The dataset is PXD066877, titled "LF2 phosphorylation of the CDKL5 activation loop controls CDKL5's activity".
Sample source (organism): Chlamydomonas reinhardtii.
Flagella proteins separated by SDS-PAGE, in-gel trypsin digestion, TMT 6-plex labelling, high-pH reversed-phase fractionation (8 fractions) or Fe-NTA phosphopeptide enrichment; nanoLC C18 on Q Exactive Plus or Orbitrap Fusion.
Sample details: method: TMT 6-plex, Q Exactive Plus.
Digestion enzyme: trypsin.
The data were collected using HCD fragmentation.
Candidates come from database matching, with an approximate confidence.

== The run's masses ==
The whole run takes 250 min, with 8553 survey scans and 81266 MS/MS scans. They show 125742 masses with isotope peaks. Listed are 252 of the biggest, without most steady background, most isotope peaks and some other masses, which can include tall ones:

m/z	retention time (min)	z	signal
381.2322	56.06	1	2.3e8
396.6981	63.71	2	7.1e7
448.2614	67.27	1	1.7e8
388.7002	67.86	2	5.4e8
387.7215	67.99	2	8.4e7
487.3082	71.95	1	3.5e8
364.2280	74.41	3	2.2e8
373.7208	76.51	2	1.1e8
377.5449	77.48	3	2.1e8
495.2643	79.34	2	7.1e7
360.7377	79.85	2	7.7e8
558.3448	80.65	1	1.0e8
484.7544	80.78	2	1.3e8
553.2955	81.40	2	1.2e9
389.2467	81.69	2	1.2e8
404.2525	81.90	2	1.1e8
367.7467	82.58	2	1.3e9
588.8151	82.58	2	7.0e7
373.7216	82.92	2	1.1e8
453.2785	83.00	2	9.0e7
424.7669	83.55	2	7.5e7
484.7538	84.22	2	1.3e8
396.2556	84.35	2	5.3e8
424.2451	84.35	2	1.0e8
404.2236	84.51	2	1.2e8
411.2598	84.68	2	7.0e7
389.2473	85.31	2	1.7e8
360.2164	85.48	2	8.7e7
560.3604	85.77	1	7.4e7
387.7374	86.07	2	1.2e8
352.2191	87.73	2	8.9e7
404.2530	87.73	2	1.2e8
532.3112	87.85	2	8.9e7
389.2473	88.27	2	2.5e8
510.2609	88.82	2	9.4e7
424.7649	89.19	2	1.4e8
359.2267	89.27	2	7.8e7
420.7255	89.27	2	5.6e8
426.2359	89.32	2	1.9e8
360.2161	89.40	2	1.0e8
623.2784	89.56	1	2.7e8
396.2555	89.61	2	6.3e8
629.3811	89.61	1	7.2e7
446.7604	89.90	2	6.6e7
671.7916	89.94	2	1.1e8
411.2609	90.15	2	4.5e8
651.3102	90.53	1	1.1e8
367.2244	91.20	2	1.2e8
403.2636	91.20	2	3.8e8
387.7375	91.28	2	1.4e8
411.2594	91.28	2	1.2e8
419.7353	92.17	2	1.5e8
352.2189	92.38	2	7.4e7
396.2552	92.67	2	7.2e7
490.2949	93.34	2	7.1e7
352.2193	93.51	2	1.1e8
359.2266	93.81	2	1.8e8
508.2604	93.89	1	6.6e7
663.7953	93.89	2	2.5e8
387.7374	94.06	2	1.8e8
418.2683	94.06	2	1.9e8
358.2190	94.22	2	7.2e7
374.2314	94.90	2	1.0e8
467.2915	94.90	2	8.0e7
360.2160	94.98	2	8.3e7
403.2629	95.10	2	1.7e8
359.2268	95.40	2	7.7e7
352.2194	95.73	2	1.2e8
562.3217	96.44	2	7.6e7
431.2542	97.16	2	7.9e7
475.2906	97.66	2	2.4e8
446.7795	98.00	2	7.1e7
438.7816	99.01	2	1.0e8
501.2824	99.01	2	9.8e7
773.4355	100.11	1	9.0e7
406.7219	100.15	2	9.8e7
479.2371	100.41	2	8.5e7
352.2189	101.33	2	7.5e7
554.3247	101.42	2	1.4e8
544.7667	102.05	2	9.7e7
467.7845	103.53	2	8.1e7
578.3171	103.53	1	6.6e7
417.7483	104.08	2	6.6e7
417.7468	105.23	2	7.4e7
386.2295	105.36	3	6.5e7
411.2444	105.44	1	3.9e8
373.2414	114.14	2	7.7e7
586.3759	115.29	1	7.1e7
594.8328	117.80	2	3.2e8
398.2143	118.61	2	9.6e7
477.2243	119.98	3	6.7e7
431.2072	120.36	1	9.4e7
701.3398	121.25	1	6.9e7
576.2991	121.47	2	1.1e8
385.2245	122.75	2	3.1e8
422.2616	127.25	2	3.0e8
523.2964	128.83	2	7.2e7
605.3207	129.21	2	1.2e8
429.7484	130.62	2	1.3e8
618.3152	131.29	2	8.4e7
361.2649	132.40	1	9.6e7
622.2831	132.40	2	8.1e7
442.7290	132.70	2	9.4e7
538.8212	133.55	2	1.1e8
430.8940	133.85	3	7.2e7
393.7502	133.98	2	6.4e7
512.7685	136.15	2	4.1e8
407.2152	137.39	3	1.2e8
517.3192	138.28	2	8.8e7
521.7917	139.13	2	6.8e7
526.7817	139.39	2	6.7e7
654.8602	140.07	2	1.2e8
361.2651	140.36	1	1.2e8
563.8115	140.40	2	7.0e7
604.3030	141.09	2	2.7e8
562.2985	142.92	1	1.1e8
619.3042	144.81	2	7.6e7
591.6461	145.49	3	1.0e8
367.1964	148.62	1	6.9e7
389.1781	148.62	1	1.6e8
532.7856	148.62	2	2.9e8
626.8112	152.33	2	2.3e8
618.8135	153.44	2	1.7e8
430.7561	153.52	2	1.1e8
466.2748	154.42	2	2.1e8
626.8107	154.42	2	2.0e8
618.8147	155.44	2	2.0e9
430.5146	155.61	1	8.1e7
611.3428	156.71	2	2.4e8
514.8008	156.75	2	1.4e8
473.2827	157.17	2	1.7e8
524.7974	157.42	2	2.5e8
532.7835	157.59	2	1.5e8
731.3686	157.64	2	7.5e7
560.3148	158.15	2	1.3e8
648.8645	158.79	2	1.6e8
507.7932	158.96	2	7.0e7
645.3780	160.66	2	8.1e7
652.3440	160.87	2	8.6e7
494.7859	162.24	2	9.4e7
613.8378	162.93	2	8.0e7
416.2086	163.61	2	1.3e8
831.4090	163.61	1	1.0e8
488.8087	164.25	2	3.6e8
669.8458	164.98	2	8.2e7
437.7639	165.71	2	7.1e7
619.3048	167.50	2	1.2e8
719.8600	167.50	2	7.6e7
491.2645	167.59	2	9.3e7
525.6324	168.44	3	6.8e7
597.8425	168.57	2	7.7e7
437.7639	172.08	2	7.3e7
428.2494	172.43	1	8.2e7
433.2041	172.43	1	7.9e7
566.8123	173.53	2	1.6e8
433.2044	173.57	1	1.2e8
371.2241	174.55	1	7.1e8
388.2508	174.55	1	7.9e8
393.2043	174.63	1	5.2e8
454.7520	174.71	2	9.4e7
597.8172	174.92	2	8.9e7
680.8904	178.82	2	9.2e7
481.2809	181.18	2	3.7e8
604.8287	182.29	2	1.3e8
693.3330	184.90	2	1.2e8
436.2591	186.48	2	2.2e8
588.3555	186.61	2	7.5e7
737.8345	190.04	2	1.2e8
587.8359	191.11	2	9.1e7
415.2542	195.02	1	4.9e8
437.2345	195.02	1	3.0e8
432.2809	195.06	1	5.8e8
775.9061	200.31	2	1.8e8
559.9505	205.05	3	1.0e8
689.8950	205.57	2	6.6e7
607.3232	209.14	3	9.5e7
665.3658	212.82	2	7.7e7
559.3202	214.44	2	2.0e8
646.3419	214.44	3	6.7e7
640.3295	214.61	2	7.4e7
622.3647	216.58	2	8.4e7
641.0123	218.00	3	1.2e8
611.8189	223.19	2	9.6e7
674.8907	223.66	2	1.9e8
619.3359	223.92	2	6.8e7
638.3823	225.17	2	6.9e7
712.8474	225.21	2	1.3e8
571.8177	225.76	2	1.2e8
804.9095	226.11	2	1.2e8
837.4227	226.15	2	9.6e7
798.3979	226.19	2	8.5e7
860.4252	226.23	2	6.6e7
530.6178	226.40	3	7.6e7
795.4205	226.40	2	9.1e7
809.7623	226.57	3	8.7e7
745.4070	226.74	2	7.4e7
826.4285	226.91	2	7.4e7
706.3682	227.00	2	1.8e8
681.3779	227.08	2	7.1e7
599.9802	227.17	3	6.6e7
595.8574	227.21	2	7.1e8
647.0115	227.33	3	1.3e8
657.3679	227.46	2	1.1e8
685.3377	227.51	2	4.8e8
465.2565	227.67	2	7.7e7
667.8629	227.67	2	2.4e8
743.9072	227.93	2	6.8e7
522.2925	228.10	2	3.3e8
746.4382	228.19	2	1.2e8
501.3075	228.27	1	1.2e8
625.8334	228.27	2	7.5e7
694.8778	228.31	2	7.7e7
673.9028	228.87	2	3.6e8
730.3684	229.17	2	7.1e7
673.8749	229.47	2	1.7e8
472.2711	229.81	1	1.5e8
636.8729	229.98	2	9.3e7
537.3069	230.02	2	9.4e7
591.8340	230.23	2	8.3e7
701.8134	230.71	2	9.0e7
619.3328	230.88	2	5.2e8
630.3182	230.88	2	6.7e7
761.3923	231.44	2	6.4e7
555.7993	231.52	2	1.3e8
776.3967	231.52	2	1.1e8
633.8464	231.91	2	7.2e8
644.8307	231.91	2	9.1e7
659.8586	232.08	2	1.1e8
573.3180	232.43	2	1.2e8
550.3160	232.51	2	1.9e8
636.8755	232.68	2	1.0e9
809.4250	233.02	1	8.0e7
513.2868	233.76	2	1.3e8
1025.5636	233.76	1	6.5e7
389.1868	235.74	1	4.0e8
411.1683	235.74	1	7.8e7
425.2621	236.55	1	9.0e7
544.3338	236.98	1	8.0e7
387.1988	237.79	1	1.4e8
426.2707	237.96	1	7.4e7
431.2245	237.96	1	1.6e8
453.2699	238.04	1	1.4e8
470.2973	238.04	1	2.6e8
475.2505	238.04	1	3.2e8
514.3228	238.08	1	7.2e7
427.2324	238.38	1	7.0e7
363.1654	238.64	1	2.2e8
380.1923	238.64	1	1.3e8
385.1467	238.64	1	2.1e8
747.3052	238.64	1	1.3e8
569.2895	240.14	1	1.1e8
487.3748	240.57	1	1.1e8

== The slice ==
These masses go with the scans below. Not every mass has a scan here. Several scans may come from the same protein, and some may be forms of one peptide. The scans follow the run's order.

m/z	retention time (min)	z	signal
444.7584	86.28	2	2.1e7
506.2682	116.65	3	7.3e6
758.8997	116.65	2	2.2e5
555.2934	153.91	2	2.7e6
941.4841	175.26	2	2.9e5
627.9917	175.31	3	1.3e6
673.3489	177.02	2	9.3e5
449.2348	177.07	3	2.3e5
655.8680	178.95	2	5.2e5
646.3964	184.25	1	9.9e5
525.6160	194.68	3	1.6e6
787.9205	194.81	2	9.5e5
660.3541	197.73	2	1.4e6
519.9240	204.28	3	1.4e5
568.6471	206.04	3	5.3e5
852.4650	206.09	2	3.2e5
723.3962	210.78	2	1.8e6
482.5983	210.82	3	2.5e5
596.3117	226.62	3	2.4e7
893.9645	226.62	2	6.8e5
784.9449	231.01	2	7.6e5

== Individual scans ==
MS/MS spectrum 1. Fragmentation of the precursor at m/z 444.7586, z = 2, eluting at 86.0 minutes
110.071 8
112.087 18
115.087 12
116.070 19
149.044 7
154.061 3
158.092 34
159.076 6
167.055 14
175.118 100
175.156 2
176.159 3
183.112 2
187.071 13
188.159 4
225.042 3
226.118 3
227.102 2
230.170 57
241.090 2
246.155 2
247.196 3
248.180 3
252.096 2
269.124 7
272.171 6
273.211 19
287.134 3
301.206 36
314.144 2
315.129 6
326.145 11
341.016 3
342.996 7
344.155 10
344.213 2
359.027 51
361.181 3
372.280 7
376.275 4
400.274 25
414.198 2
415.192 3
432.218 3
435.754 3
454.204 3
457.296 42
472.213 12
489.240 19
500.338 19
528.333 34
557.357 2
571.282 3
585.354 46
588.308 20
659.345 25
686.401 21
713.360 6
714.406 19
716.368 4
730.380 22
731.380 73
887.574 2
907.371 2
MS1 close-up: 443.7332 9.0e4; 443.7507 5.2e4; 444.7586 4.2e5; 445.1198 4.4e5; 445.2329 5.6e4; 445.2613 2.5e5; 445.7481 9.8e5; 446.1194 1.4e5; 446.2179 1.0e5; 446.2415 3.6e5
First choice: (+229.16)-AVGAGER (prob. 0.99)
Source protein: FAP133 (DIC5, H6UI23)
Identified fragments: 175.118 (y1) | 230.170 (tag ion) | 585.354 (b5) | 457.296 (b3) | 301.206 (b1) | 528.333 (b4) | 158.092 (y1-NH3) | 400.274 (b2) | 588.308 (y6) | 489.240 (y5) | 500.338 (a4) | 273.211 (a1) | 112.087 (R-NH3 immonium) | 187.071 (internal GE) | 472.213 (y5-NH3) | 344.155 (y3-NH3) | 372.280 (a2) | 315.129 (internal GAGE) | 159.076 (internal GE-CO) | 432.218 (y4) | 287.134 (y2-NH3) | 435.754 (precursor-H2O++) | 571.282 (y6-NH3) | 415.192 (y4-NH3) | 361.181 (y3) | 557.357 (a5)

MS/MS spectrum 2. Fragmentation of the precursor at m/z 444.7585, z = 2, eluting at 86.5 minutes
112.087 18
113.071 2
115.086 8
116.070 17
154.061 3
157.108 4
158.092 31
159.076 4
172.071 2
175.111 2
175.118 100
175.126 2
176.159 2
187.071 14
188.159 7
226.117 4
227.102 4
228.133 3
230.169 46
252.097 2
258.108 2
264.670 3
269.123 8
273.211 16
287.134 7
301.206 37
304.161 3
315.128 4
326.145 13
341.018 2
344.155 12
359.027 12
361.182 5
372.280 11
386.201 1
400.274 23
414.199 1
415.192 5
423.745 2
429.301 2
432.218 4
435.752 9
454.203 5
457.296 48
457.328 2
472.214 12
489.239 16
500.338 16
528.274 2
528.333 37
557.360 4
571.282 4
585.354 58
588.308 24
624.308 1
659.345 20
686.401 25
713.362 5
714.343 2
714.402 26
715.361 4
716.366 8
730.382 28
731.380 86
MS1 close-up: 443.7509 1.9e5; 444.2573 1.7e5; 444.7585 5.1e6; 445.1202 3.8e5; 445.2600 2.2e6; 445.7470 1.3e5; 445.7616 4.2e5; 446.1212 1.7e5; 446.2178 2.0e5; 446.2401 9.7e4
The same precursor as scan 1. The peaks in common include scan 1's b3, b4, b5, y1, y3, y4, y5 and y6.
First choice: (+229.16)-AVGAGER (prob. 0.99)
Source protein: FAP133 (DIC5, H6UI23)
Identified fragments: 175.118 (y1) | 585.354 (b5) | 457.296 (b3) | 230.169 (tag ion) | 301.206 (b1) | 528.333 (b4) | 158.092 (y1-NH3) | 714.402 (b6) | 686.401 (a6) | 588.308 (y6) | 400.274 (b2) | 112.087 (R-NH3 immonium) | 273.211 (a1) | 500.338 (a4) | 489.239 (y5) | 187.071 (internal GE) | 344.155 (y3-NH3) | 472.214 (y5-NH3) | 372.280 (a2) | 435.752 (precursor-H2O++) | 287.134 (y2-NH3) | 415.192 (y4-NH3) | 361.182 (y3) | 571.282 (y6-NH3) | 157.108 (y1-H2O) | 315.128 (internal GAGE) | 432.218 (y4) | 159.076 (internal GE-CO) | 557.360 (a5) | 304.161 (y2) | 228.133 (internal VGA) | 258.108 (internal AGE) | 429.301 (a3)

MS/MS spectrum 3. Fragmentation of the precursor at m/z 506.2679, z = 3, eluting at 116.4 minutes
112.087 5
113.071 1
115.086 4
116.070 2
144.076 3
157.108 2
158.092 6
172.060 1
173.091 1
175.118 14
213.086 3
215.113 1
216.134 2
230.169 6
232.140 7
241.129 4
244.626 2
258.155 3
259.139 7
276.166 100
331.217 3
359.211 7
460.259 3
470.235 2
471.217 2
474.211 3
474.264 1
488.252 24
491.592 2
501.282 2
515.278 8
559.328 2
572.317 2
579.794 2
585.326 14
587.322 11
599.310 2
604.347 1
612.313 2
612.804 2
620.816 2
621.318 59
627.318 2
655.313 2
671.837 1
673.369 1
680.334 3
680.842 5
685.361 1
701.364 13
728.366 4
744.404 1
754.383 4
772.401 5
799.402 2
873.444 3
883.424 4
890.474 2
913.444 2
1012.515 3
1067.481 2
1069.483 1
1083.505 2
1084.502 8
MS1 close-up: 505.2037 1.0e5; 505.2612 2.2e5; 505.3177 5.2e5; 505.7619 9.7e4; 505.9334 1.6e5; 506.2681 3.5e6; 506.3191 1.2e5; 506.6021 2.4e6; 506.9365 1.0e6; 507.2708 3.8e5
First choice: (+229.16)-EEVNATRPDTR (prob. 0.99)
Source protein: FAP133 (DIC5, H6UI23)
Identified fragments: 276.166 (y2) | 621.318 (b9++) | 488.252 (b2) | 175.118 (y1) | 701.364 (b4) | 587.322 (b3) | 515.278 (b7++) | 259.139 (y2-NH3) | 359.211 (b1) | 230.169 (tag ion) | 158.092 (y1-NH3) | 772.401 (b5) | 112.087 (R-NH3 immonium) | 728.366 (y6-NH3) | 1012.515 (b7-NH3) | 258.155 (y2-H2O) | 331.217 (a1) | 460.259 (a2) | 873.444 (b6) | 213.086 (internal PD) | 913.444 (y8-NH3) | 559.328 (a3) | 799.402 (y7-NH3) | 612.804 (b9-NH3++) | 470.235 (y4-H2O) | 244.626 (y4++) | 471.217 (y4-NH3) | 627.318 (y5-NH3) | 579.794 (y10++) | 612.313 (b9-H2O++) | 157.108 (y1-H2O) | 671.837 (b10++) | 744.404 (a5) | 673.369 (a4) | 173.091 (internal AT)

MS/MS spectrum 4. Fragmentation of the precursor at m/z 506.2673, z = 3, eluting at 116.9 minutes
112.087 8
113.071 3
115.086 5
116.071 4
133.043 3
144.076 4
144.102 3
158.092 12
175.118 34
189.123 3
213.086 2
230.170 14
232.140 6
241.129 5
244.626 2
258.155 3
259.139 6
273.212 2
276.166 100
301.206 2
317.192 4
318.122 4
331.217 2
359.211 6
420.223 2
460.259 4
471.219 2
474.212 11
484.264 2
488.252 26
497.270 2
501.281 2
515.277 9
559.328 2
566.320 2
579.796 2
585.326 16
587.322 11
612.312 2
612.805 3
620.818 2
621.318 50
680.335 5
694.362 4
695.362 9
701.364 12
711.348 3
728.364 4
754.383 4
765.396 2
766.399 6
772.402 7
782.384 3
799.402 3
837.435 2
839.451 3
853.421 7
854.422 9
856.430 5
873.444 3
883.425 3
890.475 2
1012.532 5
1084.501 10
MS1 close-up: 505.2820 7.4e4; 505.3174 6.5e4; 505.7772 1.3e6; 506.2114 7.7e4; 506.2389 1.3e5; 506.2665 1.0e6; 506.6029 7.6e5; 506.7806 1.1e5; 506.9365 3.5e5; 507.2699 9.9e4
The same precursor as scan 3. Shared peaks include that scan's b5, b6, b7++, b9++, y1, y2, y4++ and y10++.
First choice: (+229.16)-EEVNATRPDTR (prob. 0.99)
Source protein: FAP133 (DIC5, H6UI23)
Identified fragments: 276.166 (y2) | 621.318 (b9++) | 175.118 (y1) | 488.252 (b2) | 230.170 (tag ion) | 158.092 (y1-NH3) | 701.364 (b4) | 587.322 (b3) | 515.277 (b7++) | 112.087 (R-NH3 immonium) | 772.402 (b5) | 359.211 (b1) | 259.139 (y2-NH3) | 856.430 (b6-NH3) | 1012.532 (b7-NH3) | 460.259 (a2) | 728.364 (y6-NH3) | 258.155 (y2-H2O) | 799.402 (y7-NH3) | 612.805 (b9-NH3++) | 873.444 (b6) | 244.626 (y4++) | 331.217 (a1) | 559.328 (a3) | 471.219 (y4-NH3) | 612.312 (b9-H2O++) | 579.796 (y10++) | 213.086 (internal PD)

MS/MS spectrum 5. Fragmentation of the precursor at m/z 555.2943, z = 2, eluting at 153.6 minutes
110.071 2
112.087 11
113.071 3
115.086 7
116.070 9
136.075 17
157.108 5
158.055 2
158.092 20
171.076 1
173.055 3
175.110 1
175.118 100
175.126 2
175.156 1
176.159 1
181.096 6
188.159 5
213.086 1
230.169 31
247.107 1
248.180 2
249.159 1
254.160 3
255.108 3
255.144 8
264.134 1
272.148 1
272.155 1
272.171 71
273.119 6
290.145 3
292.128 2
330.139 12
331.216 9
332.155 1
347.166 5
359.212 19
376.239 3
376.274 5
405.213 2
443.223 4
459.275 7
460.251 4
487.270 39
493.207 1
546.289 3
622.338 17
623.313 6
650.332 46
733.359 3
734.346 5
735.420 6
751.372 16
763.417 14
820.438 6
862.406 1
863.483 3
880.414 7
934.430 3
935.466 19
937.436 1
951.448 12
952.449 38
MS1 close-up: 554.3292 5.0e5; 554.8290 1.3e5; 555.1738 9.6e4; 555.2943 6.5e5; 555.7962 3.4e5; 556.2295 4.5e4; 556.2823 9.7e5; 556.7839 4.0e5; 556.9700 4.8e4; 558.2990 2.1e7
First choice: (+229.16)-EQYIGDR (prob. 0.99)
Source protein: DSBA-like thioredoxin domain-containing protein (CHLRE_12g553700v5, A0A2K3D5Y7)
Identified fragments: 175.118 (y1) | 650.332 (b3) | 487.270 (b2) | 230.169 (tag ion) | 158.092 (y1-NH3) | 935.466 (b6) | 359.212 (b1) | 136.075 (Y immonium) | 622.338 (a3) | 751.372 (y6) | 763.417 (b4) | 330.139 (y3-NH3) | 112.087 (R-NH3 immonium) | 331.216 (a1) | 459.275 (a2) | 273.119 (y2-NH3) | 820.438 (b5) | 623.313 (y5) | 735.420 (a4) | 157.108 (y1-H2O) | 347.166 (y3) | 734.346 (y6-NH3) | 443.223 (y4-NH3) | 460.251 (y4) | 173.055 (internal GD) | 290.145 (y2) | 733.359 (y6-H2O) | 546.289 (precursor-H2O++) | 405.213 (internal QYI) | 292.128 (internal QY) | 264.134 (internal QY-CO)

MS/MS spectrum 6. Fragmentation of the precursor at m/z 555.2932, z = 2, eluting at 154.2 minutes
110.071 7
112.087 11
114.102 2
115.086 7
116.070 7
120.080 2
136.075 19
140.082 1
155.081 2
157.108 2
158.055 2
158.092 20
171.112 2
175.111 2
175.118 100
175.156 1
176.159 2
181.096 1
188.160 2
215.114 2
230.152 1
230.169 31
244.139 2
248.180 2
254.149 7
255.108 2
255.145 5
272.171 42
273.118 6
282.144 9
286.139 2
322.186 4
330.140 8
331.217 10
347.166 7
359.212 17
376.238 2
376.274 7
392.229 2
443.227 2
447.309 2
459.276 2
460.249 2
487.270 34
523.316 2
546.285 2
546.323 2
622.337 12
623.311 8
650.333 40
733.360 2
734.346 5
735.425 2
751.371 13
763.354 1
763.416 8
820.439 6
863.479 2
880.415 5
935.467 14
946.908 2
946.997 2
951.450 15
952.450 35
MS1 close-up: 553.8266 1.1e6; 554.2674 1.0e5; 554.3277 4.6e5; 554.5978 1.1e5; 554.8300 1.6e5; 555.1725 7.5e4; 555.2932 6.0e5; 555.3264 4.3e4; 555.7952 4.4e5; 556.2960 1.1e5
The same precursor as scan 5. The peaks in common include that scan's b4, b5, b6, y1, y3, y4, y5 and y6.
First choice: (+229.16)-EQYIGDR (prob. 0.99)
Source protein: DSBA-like thioredoxin domain-containing protein (CHLRE_12g553700v5, A0A2K3D5Y7)
Identified fragments: 175.118 (y1) | 650.333 (b3) | 487.270 (b2) | 230.169 (tag ion) | 158.092 (y1-NH3) | 136.075 (Y immonium) | 359.212 (b1) | 935.467 (b6) | 751.371 (y6) | 622.337 (a3) | 112.087 (R-NH3 immonium) | 331.217 (a1) | 763.416 (b4) | 330.140 (y3-NH3) | 623.311 (y5) | 347.166 (y3) | 820.439 (b5) | 273.118 (y2-NH3) | 734.346 (y6-NH3) | 157.108 (y1-H2O) | 460.249 (y4) | 459.276 (a2) | 443.227 (y4-NH3) | 735.425 (a4) | 733.360 (y6-H2O) | 546.285 (precursor-H2O++) | 286.139 (internal IGD) | 171.112 (internal IG)

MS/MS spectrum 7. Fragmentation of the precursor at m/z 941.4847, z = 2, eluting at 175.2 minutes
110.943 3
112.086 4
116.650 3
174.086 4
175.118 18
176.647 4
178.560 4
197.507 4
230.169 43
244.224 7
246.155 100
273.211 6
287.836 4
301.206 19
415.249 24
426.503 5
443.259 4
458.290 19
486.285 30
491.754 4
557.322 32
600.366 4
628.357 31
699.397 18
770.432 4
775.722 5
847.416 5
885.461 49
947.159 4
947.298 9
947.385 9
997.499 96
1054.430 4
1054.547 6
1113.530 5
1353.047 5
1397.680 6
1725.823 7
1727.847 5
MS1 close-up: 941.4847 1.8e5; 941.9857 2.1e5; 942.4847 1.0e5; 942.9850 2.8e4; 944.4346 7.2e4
First choice: (+229.16)-ANAAAAADPAAGPTAADAR (prob. 0.99)
Source protein: Importin N-terminal domain-containing protein (CHLRE_13g562450v5, A0A2K3CZ13)
Identified fragments: 246.155 (y2) | 997.499 (y11) | 885.461 (b8) | 230.169 (tag ion) | 557.322 (b4) | 628.357 (b5) | 486.285 (b3) | 415.249 (b2) | 301.206 (b1) | 458.290 (a3) | 699.397 (b6) | 175.118 (y1) | 273.211 (a1) | 770.432 (b7) | 600.366 (a5) | 112.086 (R-NH3 immonium)

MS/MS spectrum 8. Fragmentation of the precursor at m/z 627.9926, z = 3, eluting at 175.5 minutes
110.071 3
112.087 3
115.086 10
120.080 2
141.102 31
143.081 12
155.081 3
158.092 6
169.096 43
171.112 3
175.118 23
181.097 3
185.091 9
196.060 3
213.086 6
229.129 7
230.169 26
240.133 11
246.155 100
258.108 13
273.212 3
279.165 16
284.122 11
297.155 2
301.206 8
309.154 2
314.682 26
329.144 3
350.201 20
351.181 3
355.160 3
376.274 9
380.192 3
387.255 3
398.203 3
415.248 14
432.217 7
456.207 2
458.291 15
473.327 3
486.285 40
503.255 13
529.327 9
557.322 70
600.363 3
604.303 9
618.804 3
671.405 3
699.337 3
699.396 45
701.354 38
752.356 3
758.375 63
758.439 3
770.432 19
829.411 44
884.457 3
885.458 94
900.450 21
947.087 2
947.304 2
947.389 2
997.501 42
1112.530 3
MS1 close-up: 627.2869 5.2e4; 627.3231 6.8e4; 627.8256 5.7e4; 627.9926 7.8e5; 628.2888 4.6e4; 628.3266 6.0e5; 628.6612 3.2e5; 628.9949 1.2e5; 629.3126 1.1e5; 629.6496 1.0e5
The same neutral mass as scan 7, at another charge and at about the same time. Shared peaks include that scan's b3, b4, b6, b7, b8, y1, y2 and y11.
First choice: (+229.16)-ANAAAAADPAAGPTAADAR (prob. 0.99)
Source protein: Importin N-terminal domain-containing protein (CHLRE_13g562450v5, A0A2K3CZ13)
Identified fragments: 246.155 (y2) | 885.458 (b8) | 557.322 (b4) | 758.375 (y8) | 699.396 (b6) | 829.411 (y9) | 169.096 (internal PA) | 997.501 (y11) | 486.285 (b3) | 701.354 (y7) | 141.102 (internal PA-CO) | 230.169 (tag ion) | 175.118 (y1) | 900.450 (y10) | 770.432 (b7) | 458.291 (a3) | 415.248 (b2) | 258.108 (internal AAD) | 503.255 (y5) | 143.081 (internal AA) | 284.122 (internal ADP) | 240.133 (internal PAA) | 115.086 (internal AA-CO) | 185.091 (internal DP-CO) | 604.303 (y6) | 529.327 (a4) | 301.206 (b1) | 229.129 (y2-NH3) | 432.217 (y4) | 158.092 (y1-NH3) | 213.086 (internal DP) | 351.181 (y7++) | 329.144 (internal AAAD) | 355.160 (internal AADP) | 618.804 (y14-H2O++) | 387.255 (a2) | 671.405 (a6) | 273.212 (a1) | 1112.530 (y12) | 112.087 (R-NH3 immonium) | 155.081 (internal GP) | 181.097 (y3++) | 297.155 (internal PAAG) | 456.207 (internal PTAAD)

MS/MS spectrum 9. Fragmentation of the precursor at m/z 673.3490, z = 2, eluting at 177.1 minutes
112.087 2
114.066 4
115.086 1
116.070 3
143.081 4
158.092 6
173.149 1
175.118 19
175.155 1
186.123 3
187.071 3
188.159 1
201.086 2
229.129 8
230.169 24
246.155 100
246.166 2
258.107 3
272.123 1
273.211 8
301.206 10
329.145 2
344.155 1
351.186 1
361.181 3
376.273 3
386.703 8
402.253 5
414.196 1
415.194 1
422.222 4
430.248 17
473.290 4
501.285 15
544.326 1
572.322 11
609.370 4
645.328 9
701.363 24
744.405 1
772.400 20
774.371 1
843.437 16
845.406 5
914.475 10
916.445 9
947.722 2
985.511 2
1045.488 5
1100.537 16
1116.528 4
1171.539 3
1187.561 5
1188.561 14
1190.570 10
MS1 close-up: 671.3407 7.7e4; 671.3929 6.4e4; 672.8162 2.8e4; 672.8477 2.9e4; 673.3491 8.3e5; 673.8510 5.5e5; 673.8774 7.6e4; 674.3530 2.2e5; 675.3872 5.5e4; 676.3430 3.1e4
First choice: (+229.16)-AEAAEAAAADAR (prob. 0.99)
Source protein: Uncharacterized protein (CHLRE_03g159000v5, A0A2K3DW89)
Identified fragments: 246.155 (y2) | 701.363 (b5) | 230.169 (tag ion) | 772.400 (b6) | 175.118 (y1) | 430.248 (b2) | 843.437 (b7) | 1100.537 (b10) | 501.285 (b3) | 572.322 (b4) | 301.206 (b1) | 914.475 (b8) | 916.445 (y10) | 645.328 (y7) | 229.129 (y2-NH3) | 273.211 (a1) | 158.092 (y1-NH3) | 845.406 (y9) | 402.253 (a2) | 1045.488 (y11) | 143.081 (internal AA) | 473.290 (a3) | 258.107 (internal AAD) | 361.181 (y3) | 187.071 (internal AD) | 112.087 (R-NH3 immonium) | 985.511 (b9) | 201.086 (internal EA) | 329.145 (internal AAAD) | 744.405 (a6) | 344.155 (y3-NH3) | 544.326 (a4) | 415.194 (y4-NH3) | 115.086 (internal AA-CO) | 272.123 (internal EAA) | 774.371 (y8)

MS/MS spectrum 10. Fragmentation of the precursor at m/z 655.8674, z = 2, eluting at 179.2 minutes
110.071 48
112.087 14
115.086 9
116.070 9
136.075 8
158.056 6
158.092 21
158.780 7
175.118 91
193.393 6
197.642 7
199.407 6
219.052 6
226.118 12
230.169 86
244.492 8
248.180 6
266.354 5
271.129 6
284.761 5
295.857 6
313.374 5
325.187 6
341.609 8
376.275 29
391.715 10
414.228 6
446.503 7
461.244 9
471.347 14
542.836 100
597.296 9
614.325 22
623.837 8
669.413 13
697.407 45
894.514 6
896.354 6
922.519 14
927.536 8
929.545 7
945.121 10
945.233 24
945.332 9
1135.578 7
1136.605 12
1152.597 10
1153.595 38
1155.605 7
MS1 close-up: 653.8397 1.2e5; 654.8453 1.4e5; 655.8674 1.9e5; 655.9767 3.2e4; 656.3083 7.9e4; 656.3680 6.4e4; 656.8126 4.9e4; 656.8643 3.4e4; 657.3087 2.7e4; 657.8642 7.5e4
First choice: no reliable match

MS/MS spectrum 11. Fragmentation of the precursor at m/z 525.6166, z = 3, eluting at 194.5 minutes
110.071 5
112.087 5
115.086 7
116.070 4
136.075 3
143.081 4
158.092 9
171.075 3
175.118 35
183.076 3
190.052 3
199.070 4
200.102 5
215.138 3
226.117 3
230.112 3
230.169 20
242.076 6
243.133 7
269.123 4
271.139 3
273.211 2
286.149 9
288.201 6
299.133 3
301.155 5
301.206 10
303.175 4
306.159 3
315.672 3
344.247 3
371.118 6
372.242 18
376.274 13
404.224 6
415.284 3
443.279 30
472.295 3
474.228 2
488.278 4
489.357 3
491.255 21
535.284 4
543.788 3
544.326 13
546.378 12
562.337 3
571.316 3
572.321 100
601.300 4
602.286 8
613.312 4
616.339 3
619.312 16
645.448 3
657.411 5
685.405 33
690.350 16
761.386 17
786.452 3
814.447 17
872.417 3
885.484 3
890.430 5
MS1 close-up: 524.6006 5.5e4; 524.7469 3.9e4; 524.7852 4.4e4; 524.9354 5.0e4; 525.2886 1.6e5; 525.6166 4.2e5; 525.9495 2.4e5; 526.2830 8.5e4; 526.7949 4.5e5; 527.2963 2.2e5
First choice: (+229.16)-AAAELEAAQSTQR (prob. 0.99)
Source protein: Uncharacterized protein (CHLRE_03g159000v5, A0A2K3DW89)
Identified fragments: 572.321 (b4) | 175.118 (y1) | 685.405 (b5) | 443.279 (b3) | 491.255 (y4) | 230.169 (tag ion) | 372.242 (b2) | 761.386 (y7) | 814.447 (b6) | 619.312 (y5) | 690.350 (y6) | 544.326 (a4) | 301.206 (b1) | 286.149 (y2-NH3) | 158.092 (y1-NH3) | 602.286 (y5-NH3) | 115.086 (internal AA-CO) | 243.133 (internal EL) | 404.224 (y3) | 112.087 (R-NH3 immonium) | 890.430 (y8) | 301.155 (y5-H2O++) | 200.102 (internal AQ) | 657.411 (a5) | 601.300 (y5-H2O) | 303.175 (y2) | 143.081 (internal AA) | 415.284 (a3) | 230.112 (internal TQ) | 344.247 (a2) | 215.138 (internal EL-CO) | 885.484 (b7) | 271.139 (internal AAQ) | 786.452 (a6) | 872.417 (y8-H2O) | 474.228 (y4-NH3) | 273.211 (a1)

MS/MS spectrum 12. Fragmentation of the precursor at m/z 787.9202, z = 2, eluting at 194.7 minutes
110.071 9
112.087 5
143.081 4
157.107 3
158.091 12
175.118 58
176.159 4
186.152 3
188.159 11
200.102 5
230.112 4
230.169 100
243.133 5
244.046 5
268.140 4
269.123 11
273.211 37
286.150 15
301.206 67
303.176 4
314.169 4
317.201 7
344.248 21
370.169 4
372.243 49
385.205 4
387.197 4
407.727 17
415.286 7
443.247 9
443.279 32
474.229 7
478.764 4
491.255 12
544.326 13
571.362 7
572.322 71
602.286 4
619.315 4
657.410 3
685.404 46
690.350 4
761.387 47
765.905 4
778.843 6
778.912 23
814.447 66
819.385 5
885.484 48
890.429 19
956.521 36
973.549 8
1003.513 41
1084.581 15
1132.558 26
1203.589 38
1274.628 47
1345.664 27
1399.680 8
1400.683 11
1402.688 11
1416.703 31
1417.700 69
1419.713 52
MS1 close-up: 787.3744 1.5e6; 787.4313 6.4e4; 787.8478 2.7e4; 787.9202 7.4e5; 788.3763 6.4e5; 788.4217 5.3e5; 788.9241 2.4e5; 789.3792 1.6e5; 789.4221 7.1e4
Same neutral mass as scan 11, at another charge and at about the same time. Shared peaks include scan 11's b7, y1, y2, y4, y5, y6, y7 and y8.
First choice: (+229.16)-AAAELEAAQSTQR (prob. 0.99)
Source protein: Uncharacterized protein (CHLRE_03g159000v5, A0A2K3DW89)
Identified fragments: 230.169 (tag ion) | 572.322 (b4) | 301.206 (b1) | 814.447 (b6) | 175.118 (y1) | 372.243 (b2) | 885.484 (b7) | 1274.628 (y12) | 761.387 (y7) | 685.404 (b5) | 1003.513 (y9) | 1203.589 (y11) | 273.211 (a1) | 956.521 (b8) | 443.279 (b3) | 1132.558 (y10) | 778.912 (precursor-H2O++) | 344.248 (a2) | 890.429 (y8) | 1084.581 (b9) | 286.150 (y2-NH3) | 544.326 (a4) | 158.091 (y1-NH3) | 491.255 (y4) | 474.229 (y4-NH3) | 415.286 (a3) | 112.087 (R-NH3 immonium) | 243.133 (internal EL) | 200.102 (internal AQ) | 303.176 (y2) | 690.350 (y6) | 385.205 (internal AAEL) | 230.112 (internal TQ) | 619.315 (y5) | 143.081 (internal AA) | 602.286 (y5-NH3) | 387.197 (y3-NH3) | 314.169 (internal AEL) | 657.410 (a5) | 157.107 (y1-H2O)

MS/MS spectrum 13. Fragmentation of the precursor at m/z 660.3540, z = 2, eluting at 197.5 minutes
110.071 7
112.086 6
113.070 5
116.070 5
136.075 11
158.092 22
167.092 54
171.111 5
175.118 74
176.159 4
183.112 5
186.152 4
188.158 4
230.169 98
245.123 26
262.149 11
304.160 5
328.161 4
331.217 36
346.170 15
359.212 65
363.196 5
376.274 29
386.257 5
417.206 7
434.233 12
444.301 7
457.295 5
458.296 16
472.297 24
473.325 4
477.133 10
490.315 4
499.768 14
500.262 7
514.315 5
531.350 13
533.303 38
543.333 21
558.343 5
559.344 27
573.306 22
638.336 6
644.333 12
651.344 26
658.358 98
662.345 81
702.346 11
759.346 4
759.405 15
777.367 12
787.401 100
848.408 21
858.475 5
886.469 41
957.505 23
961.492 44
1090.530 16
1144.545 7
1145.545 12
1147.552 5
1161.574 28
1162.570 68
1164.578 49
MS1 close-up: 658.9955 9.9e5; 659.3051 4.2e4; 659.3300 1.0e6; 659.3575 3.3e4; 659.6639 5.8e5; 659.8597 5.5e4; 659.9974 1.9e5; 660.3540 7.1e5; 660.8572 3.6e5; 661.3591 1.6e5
First choice: (+229.16)-ELADEVATSR (prob. 0.99)
Source protein: Uncharacterized protein (CHLRE_03g159000v5, A0A2K3DW89)
Identified fragments: 787.401 (b5) | 658.358 (b4) | 230.169 (tag ion) | 662.345 (y6) | 175.118 (y1) | 359.212 (b1) | 961.492 (y9) | 886.469 (b6) | 533.303 (y5) | 331.217 (a1) | 245.123 (y2-NH3) | 651.344 (precursor-H2O++) | 472.297 (b2) | 957.505 (b7) | 158.092 (y1-NH3) | 543.333 (b3) | 848.408 (y8) | 346.170 (y3-NH3) | 759.405 (a5) | 434.233 (y4) | 777.367 (y7) | 644.333 (y6-H2O) | 262.149 (y2) | 417.206 (y4-NH3) | 444.301 (a2) | 112.086 (R-NH3 immonium) | 363.196 (y3) | 858.475 (a6) | 171.111 (internal VA)

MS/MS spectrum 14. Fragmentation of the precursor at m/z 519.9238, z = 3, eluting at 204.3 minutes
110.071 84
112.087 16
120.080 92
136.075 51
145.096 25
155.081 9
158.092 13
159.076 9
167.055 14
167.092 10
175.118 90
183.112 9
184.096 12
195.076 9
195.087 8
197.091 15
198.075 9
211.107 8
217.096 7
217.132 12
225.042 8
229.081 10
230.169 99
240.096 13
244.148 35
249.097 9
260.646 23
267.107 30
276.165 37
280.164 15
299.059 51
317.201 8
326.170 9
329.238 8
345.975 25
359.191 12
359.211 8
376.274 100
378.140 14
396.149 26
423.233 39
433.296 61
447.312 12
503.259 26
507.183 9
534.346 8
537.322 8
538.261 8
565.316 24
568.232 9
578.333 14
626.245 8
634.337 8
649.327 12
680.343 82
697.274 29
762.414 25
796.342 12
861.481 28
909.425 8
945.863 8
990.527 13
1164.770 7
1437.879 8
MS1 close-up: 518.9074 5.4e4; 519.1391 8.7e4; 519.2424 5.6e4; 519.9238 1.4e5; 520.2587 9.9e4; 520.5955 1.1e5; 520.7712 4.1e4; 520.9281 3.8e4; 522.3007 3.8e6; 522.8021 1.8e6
First choice: ATEEHEVLEPFTR (prob. 0.99)
Source protein: FAP133 (DIC5, H6UI23)
Identified fragments: 120.080 (F immonium) | 175.118 (y1) | 110.071 (H immonium) | 423.233 (y3) | 276.165 (y2) | 697.274 (b6) | 861.481 (y7) | 503.259 (y4-NH3) | 396.149 (internal EEH) | 762.414 (y6) | 145.096 (a2) | 260.646 (y4++) | 112.087 (R-NH3 immonium) | 378.140 (internal EEH-H2O) | 990.527 (y8) | 158.092 (y1-NH3) | 796.342 (b7) | 649.327 (y5) | 568.232 (b5) | 155.081 (b2-H2O) | 909.425 (b8)

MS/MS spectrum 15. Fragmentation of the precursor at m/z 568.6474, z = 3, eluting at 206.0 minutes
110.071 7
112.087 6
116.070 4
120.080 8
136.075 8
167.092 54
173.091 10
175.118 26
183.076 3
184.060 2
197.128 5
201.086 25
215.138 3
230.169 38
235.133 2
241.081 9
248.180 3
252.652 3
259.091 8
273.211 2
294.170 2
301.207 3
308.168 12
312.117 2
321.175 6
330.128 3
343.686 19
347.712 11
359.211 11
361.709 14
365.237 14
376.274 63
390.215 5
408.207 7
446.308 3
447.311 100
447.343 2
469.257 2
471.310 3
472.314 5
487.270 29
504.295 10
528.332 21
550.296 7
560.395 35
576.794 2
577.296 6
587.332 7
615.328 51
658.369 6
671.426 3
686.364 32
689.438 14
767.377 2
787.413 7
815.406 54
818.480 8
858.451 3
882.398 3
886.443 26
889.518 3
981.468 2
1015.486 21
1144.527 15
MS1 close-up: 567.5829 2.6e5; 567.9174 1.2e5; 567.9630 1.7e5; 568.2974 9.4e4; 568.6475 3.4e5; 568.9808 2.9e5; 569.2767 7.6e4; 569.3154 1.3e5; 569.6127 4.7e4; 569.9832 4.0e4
First choice: (+229.16)-EQQAEAEELAK(+229.16) (prob. 0.99)
Source protein: Importin N-terminal domain-containing protein (CHLRE_13g562450v5, A0A2K3CZ13)
Identified fragments: 447.311 (y2) | 376.274 (y1) | 815.406 (b5) | 615.328 (b3) | 230.169 (tag ion) | 560.395 (y3) | 686.364 (b4) | 487.270 (b2) | 886.443 (b6) | 201.086 (internal AE) | 1015.486 (b7) | 1144.527 (b8) | 689.438 (y4) | 359.211 (b1) | 173.091 (internal AE-CO) | 241.081 (internal EE-H2O) | 818.480 (y5) | 259.091 (internal EE) | 587.332 (a3) | 787.413 (a5) | 658.369 (a4) | 330.128 (internal EAE) | 858.451 (a6) | 671.426 (y4-H2O) | 183.076 (internal AE-H2O) | 889.518 (y6) | 469.257 (b2-H2O) | 312.117 (internal EAE-H2O)

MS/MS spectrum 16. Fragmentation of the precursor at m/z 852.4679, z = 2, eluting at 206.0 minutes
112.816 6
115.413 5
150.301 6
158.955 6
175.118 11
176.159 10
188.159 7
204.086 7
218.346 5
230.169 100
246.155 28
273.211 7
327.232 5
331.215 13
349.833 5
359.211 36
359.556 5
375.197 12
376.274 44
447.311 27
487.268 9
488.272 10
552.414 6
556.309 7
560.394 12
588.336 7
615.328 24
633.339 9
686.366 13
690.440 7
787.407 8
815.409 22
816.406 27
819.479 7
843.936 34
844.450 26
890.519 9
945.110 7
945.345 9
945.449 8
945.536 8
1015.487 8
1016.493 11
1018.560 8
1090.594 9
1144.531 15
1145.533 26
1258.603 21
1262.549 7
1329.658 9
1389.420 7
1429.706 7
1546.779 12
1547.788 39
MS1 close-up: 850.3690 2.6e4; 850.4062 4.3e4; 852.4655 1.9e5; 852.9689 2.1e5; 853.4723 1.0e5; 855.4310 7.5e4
The same neutral mass as scan 15, at another charge and at about the same time. The peaks in common include that scan's b3, b4, b5, b7, b8, y1, y2 and y3.
First choice: (+229.16)-EQQAEAEELAK(+229.16) (prob. 0.99)
Source protein: Importin N-terminal domain-containing protein (CHLRE_13g562450v5, A0A2K3CZ13)
Identified fragments: 230.169 (tag ion) | 376.274 (y1) | 359.211 (b1) | 447.311 (y2) | 615.328 (b3) | 815.409 (b5) | 1144.531 (b8) | 686.366 (b4) | 331.215 (a1) | 560.394 (y3) | 487.268 (b2) | 1018.560 (y7) | 1015.487 (b7) | 787.407 (a5)

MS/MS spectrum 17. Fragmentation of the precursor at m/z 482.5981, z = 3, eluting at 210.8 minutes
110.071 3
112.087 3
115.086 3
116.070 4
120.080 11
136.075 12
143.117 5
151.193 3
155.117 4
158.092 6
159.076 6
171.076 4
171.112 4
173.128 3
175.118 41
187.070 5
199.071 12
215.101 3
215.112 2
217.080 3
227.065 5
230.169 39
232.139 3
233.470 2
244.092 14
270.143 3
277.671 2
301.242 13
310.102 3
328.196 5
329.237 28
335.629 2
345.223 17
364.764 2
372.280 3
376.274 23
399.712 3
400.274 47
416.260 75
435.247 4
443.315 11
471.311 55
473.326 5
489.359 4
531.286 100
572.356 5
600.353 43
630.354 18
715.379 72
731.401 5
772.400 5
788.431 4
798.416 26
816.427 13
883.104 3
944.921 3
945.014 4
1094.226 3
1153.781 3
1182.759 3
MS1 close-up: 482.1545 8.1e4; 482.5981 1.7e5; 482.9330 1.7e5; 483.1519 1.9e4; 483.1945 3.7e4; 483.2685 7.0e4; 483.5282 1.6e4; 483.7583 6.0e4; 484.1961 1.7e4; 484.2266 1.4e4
First choice: (+229.16)-VAAEDTVDAGIR (prob. 0.99)
Source protein: Importin N-terminal domain-containing protein (CHLRE_13g562450v5, A0A2K3CZ13)
Identified fragments: 531.286 (y5) | 416.260 (y4) | 715.379 (b5) | 471.311 (b3) | 400.274 (b2) | 600.353 (b4) | 175.118 (y1) | 230.169 (tag ion) | 329.237 (b1) | 798.416 (b6-H2O) | 630.354 (y6) | 345.223 (y3) | 244.092 (internal DAG) | 301.242 (a1) | 816.427 (b6) | 199.071 (internal DT-H2O) | 443.315 (a3) | 159.076 (internal DA-CO) | 158.092 (y1-NH3) | 328.196 (y3-NH3) | 187.070 (internal DA) | 731.401 (y7) | 572.356 (a4) | 143.117 (internal GI-CO) | 171.112 (internal GI) | 788.431 (a6) | 372.280 (a2) | 217.080 (internal DT) | 112.087 (R-NH3 immonium) | 215.101 (internal VD)

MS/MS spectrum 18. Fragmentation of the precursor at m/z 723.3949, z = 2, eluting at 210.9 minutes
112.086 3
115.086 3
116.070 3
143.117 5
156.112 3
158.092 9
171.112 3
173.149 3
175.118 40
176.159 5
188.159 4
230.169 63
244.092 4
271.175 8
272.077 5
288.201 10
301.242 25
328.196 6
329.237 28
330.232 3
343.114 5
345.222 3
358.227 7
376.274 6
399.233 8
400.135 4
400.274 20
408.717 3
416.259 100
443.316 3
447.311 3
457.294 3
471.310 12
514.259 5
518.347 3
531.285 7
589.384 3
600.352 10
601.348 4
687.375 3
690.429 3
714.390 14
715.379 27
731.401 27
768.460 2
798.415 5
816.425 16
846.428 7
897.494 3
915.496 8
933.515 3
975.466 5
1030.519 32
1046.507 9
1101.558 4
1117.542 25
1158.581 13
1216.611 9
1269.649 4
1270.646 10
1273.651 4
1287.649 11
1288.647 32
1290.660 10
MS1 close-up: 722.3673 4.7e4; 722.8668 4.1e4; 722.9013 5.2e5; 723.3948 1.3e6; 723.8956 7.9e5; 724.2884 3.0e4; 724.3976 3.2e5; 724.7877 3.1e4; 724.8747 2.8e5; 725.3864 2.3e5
Same neutral mass as scan 17, in a different charge state and at about the same time. Shared peaks include scan 17's b4, b5, b6, y1, y3, y4, y5 and y7.
First choice: (+229.16)-VAAEDTVDAGIR (prob. 0.99)
Source protein: Importin N-terminal domain-containing protein (CHLRE_13g562450v5, A0A2K3CZ13)
Identified fragments: 416.259 (y4) | 230.169 (tag ion) | 175.118 (y1) | 1030.519 (b8) | 329.237 (b1) | 715.379 (b5) | 731.401 (y7) | 301.242 (a1) | 1117.542 (y11) | 400.274 (b2) | 816.425 (b6) | 714.390 (precursor-H2O++) | 1158.581 (b10) | 471.310 (b3) | 288.201 (y2) | 600.352 (b4) | 158.092 (y1-NH3) | 1046.507 (y10) | 915.496 (b7) | 399.233 (y4-NH3) | 271.175 (y2-NH3) | 531.285 (y5) | 846.428 (y8) | 328.196 (y3-NH3) | 975.466 (y9) | 143.117 (internal GI-CO) | 798.415 (b6-H2O) | 514.259 (y5-NH3) | 1101.558 (b9) | 244.092 (internal DAG) | 345.222 (y3) | 171.112 (internal GI) | 112.086 (R-NH3 immonium) | 443.316 (a3)

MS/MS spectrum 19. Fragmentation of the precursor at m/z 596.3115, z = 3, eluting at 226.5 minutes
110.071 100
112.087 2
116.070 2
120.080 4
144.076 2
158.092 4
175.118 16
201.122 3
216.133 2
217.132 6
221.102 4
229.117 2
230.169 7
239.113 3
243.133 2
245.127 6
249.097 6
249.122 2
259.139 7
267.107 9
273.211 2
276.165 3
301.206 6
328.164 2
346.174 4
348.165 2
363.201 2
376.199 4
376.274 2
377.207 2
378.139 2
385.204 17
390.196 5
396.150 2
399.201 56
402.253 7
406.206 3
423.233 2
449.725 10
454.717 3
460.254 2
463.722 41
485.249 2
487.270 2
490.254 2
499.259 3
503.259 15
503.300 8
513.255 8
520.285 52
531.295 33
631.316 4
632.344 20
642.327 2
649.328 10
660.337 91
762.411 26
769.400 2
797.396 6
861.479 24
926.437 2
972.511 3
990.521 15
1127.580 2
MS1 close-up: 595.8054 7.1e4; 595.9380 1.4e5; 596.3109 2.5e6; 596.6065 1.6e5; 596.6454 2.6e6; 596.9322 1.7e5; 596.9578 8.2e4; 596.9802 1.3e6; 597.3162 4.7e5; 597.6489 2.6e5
Relative to scan 14, this peptide measures about 229.16 Da heavier. The peaks in common include that scan's y1, y2, y3, y5, y6, y7 and y8. Shifted by that mass: scan 14's b5 to 797.396, b6 to 926.437.
First choice: (+229.16)-ATEEHEVLEPFTR (prob. 0.99)
Source protein: FAP133 (DIC5, H6UI23)
Identified fragments: 110.071 (H immonium) | 660.337 (b4) | 399.201 (b5++) | 520.285 (y4) | 463.722 (b6++) | 531.295 (b3) | 762.411 (y6) | 861.479 (y7) | 632.344 (a4) | 175.118 (y1) | 503.259 (y4-NH3) | 990.521 (y8) | 649.328 (y5) | 267.107 (internal EH) | 513.255 (b7++) | 503.300 (a3) | 402.253 (b2) | 230.169 (tag ion) | 259.139 (y2-NH3) | 217.132 (internal PF-CO) | 797.396 (b5) | 249.097 (internal EH-H2O) | 301.206 (b1) | 245.127 (internal PF) | 390.196 (b5-H2O++) | 120.080 (F immonium) | 158.092 (y1-NH3) | 631.316 (y5-H2O) | 346.174 (internal PFT) | 239.113 (internal EH-CO) | 276.165 (y2) | 972.511 (y8-H2O) | 201.122 (internal EV-CO) | 406.206 (y3-NH3) | 454.717 (b6-H2O++) | 769.400 (a5) | 243.133 (internal LE) | 229.117 (internal EV) | 642.327 (b4-H2O) | 926.437 (b6) | 396.150 (internal EEH) | 273.211 (a1) | 423.233 (y3) | 328.164 (internal PFT-H2O) | 249.122 (internal FT) | 112.087 (R-NH3 immonium) | 378.139 (internal EEH-H2O) | 1127.580 (y9)

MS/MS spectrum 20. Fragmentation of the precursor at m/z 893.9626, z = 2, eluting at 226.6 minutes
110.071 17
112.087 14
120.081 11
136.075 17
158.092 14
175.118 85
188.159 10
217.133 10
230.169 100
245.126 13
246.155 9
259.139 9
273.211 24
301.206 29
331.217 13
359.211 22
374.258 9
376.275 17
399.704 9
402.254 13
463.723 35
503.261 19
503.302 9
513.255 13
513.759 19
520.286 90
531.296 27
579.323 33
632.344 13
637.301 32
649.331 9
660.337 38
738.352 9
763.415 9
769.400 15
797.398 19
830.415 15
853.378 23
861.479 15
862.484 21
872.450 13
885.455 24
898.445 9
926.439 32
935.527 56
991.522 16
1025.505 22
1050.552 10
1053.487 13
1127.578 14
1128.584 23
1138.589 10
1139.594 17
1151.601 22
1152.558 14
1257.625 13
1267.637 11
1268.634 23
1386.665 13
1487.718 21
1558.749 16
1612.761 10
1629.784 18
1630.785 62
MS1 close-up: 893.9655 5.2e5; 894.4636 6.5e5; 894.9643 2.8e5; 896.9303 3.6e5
Same neutral mass as scan 19, at another charge and at about the same time. The peaks in common include that scan's b6, b6++, b7++, y1, y4, y5, y7 and y9.
First choice: (+229.16)-ATEEHEVLEPFTR (prob. 0.99)
Source protein: FAP133 (DIC5, H6UI23)
Identified fragments: 230.169 (tag ion) | 520.286 (y4) | 175.118 (y1) | 660.337 (b4) | 463.723 (b6++) | 926.439 (b6) | 301.206 (b1) | 531.296 (b3) | 273.211 (a1) | 1025.505 (b7) | 503.261 (y4-NH3) | 797.398 (b5) | 110.071 (H immonium) | 861.479 (y7) | 769.400 (a5) | 112.087 (R-NH3 immonium) | 158.092 (y1-NH3) | 1127.578 (y9) | 402.254 (b2) | 245.126 (internal PF) | 513.255 (b7++) | 632.344 (a4) | 1267.637 (b9) | 120.081 (F immonium) | 1138.589 (b8) | 217.133 (internal PF-CO) | 259.139 (y2-NH3) | 374.258 (a2) | 898.445 (a6) | 503.302 (a3) | 649.331 (y5)

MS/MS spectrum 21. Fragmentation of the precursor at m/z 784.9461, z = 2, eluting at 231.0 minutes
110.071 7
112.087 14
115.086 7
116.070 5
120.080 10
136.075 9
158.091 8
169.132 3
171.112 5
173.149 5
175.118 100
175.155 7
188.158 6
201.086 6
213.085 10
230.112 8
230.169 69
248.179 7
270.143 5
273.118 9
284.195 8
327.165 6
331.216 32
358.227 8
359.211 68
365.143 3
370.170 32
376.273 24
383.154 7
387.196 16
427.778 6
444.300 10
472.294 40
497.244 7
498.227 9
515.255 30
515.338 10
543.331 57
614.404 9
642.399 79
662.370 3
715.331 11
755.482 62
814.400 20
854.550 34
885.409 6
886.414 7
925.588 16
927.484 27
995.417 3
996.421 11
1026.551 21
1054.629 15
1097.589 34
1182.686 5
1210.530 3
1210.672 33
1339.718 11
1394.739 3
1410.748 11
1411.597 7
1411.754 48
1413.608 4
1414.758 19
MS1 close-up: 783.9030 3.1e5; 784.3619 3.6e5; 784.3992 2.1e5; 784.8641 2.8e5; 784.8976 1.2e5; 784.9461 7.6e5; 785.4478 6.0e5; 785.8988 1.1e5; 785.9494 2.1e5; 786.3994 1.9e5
First choice: (+229.16)-ELAVIVAEQPDR (prob. 0.99)
Source protein: EF-hand domain-containing protein (CHLRE_17g724750v5, A8J6L6)
Identified fragments: 175.118 (y1) | 642.399 (b4) | 230.169 (tag ion) | 359.211 (b1) | 755.482 (b5) | 543.331 (b3) | 472.294 (b2) | 1097.589 (y10) | 854.550 (b6) | 1210.672 (y11) | 370.170 (y3-NH3) | 331.216 (a1) | 515.255 (y4) | 927.484 (y8) | 1026.551 (y9) | 814.400 (y7) | 925.588 (b7) | 387.196 (y3) | 1054.629 (b8) | 112.087 (R-NH3 immonium) | 715.331 (y6) | 213.085 (internal PD) | 515.338 (a3) | 444.300 (a2) | 498.227 (y4-NH3) | 614.404 (a4) | 273.118 (y2-NH3) | 284.195 (internal LAV) | 158.091 (y1-NH3) | 497.244 (y4-H2O) | 201.086 (internal AE) | 1182.686 (b9) | 171.112 (internal AV)

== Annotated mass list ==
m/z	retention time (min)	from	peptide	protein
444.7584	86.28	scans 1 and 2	(+229.16)-AVGAGER	DIC5
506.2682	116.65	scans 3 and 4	(+229.16)-EEVNATRPDTR	DIC5
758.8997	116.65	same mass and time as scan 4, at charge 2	(+229.16)-EEVNATRPDTR	DIC5
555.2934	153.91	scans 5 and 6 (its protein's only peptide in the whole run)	(+229.16)-EQYIGDR	DSBA-like thioredoxin domain-containing protein (A0A2K3D5Y7) (rests on one peptide)
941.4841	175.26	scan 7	(+229.16)-ANAAAAADPAAGPTAADAR	Importin N-terminal domain-containing protein (A0A2K3CZ13)
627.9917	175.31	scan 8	(+229.16)-ANAAAAADPAAGPTAADAR	Importin N-terminal domain-containing protein (A0A2K3CZ13)
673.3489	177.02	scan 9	(+229.16)-AEAAEAAAADAR	Uncharacterized protein (A0A2K3DW89)
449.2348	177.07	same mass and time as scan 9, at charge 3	(+229.16)-AEAAEAAAADAR	Uncharacterized protein (A0A2K3DW89)
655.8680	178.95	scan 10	not assigned	-
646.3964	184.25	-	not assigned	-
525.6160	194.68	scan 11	(+229.16)-AAAELEAAQSTQR	Uncharacterized protein (A0A2K3DW89)
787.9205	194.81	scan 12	(+229.16)-AAAELEAAQSTQR	Uncharacterized protein (A0A2K3DW89)
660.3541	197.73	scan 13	(+229.16)-ELADEVATSR	Uncharacterized protein (A0A2K3DW89)
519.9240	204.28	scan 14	ATEEHEVLEPFTR	DIC5
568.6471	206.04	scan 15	(+229.16)-EQQAEAEELAK(+229.16)	Importin N-terminal domain-containing protein (A0A2K3CZ13)
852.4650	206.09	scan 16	(+229.16)-EQQAEAEELAK(+229.16)	Importin N-terminal domain-containing protein (A0A2K3CZ13)
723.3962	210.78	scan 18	(+229.16)-VAAEDTVDAGIR	Importin N-terminal domain-containing protein (A0A2K3CZ13)
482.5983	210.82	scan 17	(+229.16)-VAAEDTVDAGIR	Importin N-terminal domain-containing protein (A0A2K3CZ13)
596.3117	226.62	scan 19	(+229.16)-ATEEHEVLEPFTR	DIC5
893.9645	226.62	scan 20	(+229.16)-ATEEHEVLEPFTR	DIC5
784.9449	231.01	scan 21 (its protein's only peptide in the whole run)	(+229.16)-ELAVIVAEQPDR	EF-hand domain-containing protein (A8J6L6) (rests on one peptide)

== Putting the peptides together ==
- Scans 1, 2, 3, 4, 14, 19 and 20: 3 peptides of FAP133 (DIC5, H6UI23). These scans cover residues 97-109, 190-200 and 381-387 of its 558 residues.
- Scans 7, 8, 15, 16, 17 and 18: 3 peptides of Importin N-terminal domain-containing protein (CHLRE_13g562450v5, A0A2K3CZ13). These scans cover residues 44-55, 432-450 and 907-917 of its 1042 residues.
- Scans 9, 11, 12 and 13: 3 peptides of Uncharacterized protein (CHLRE_03g159000v5, A0A2K3DW89). These scans cover residues 802-813 and 1739-1761 of its 1798 residues.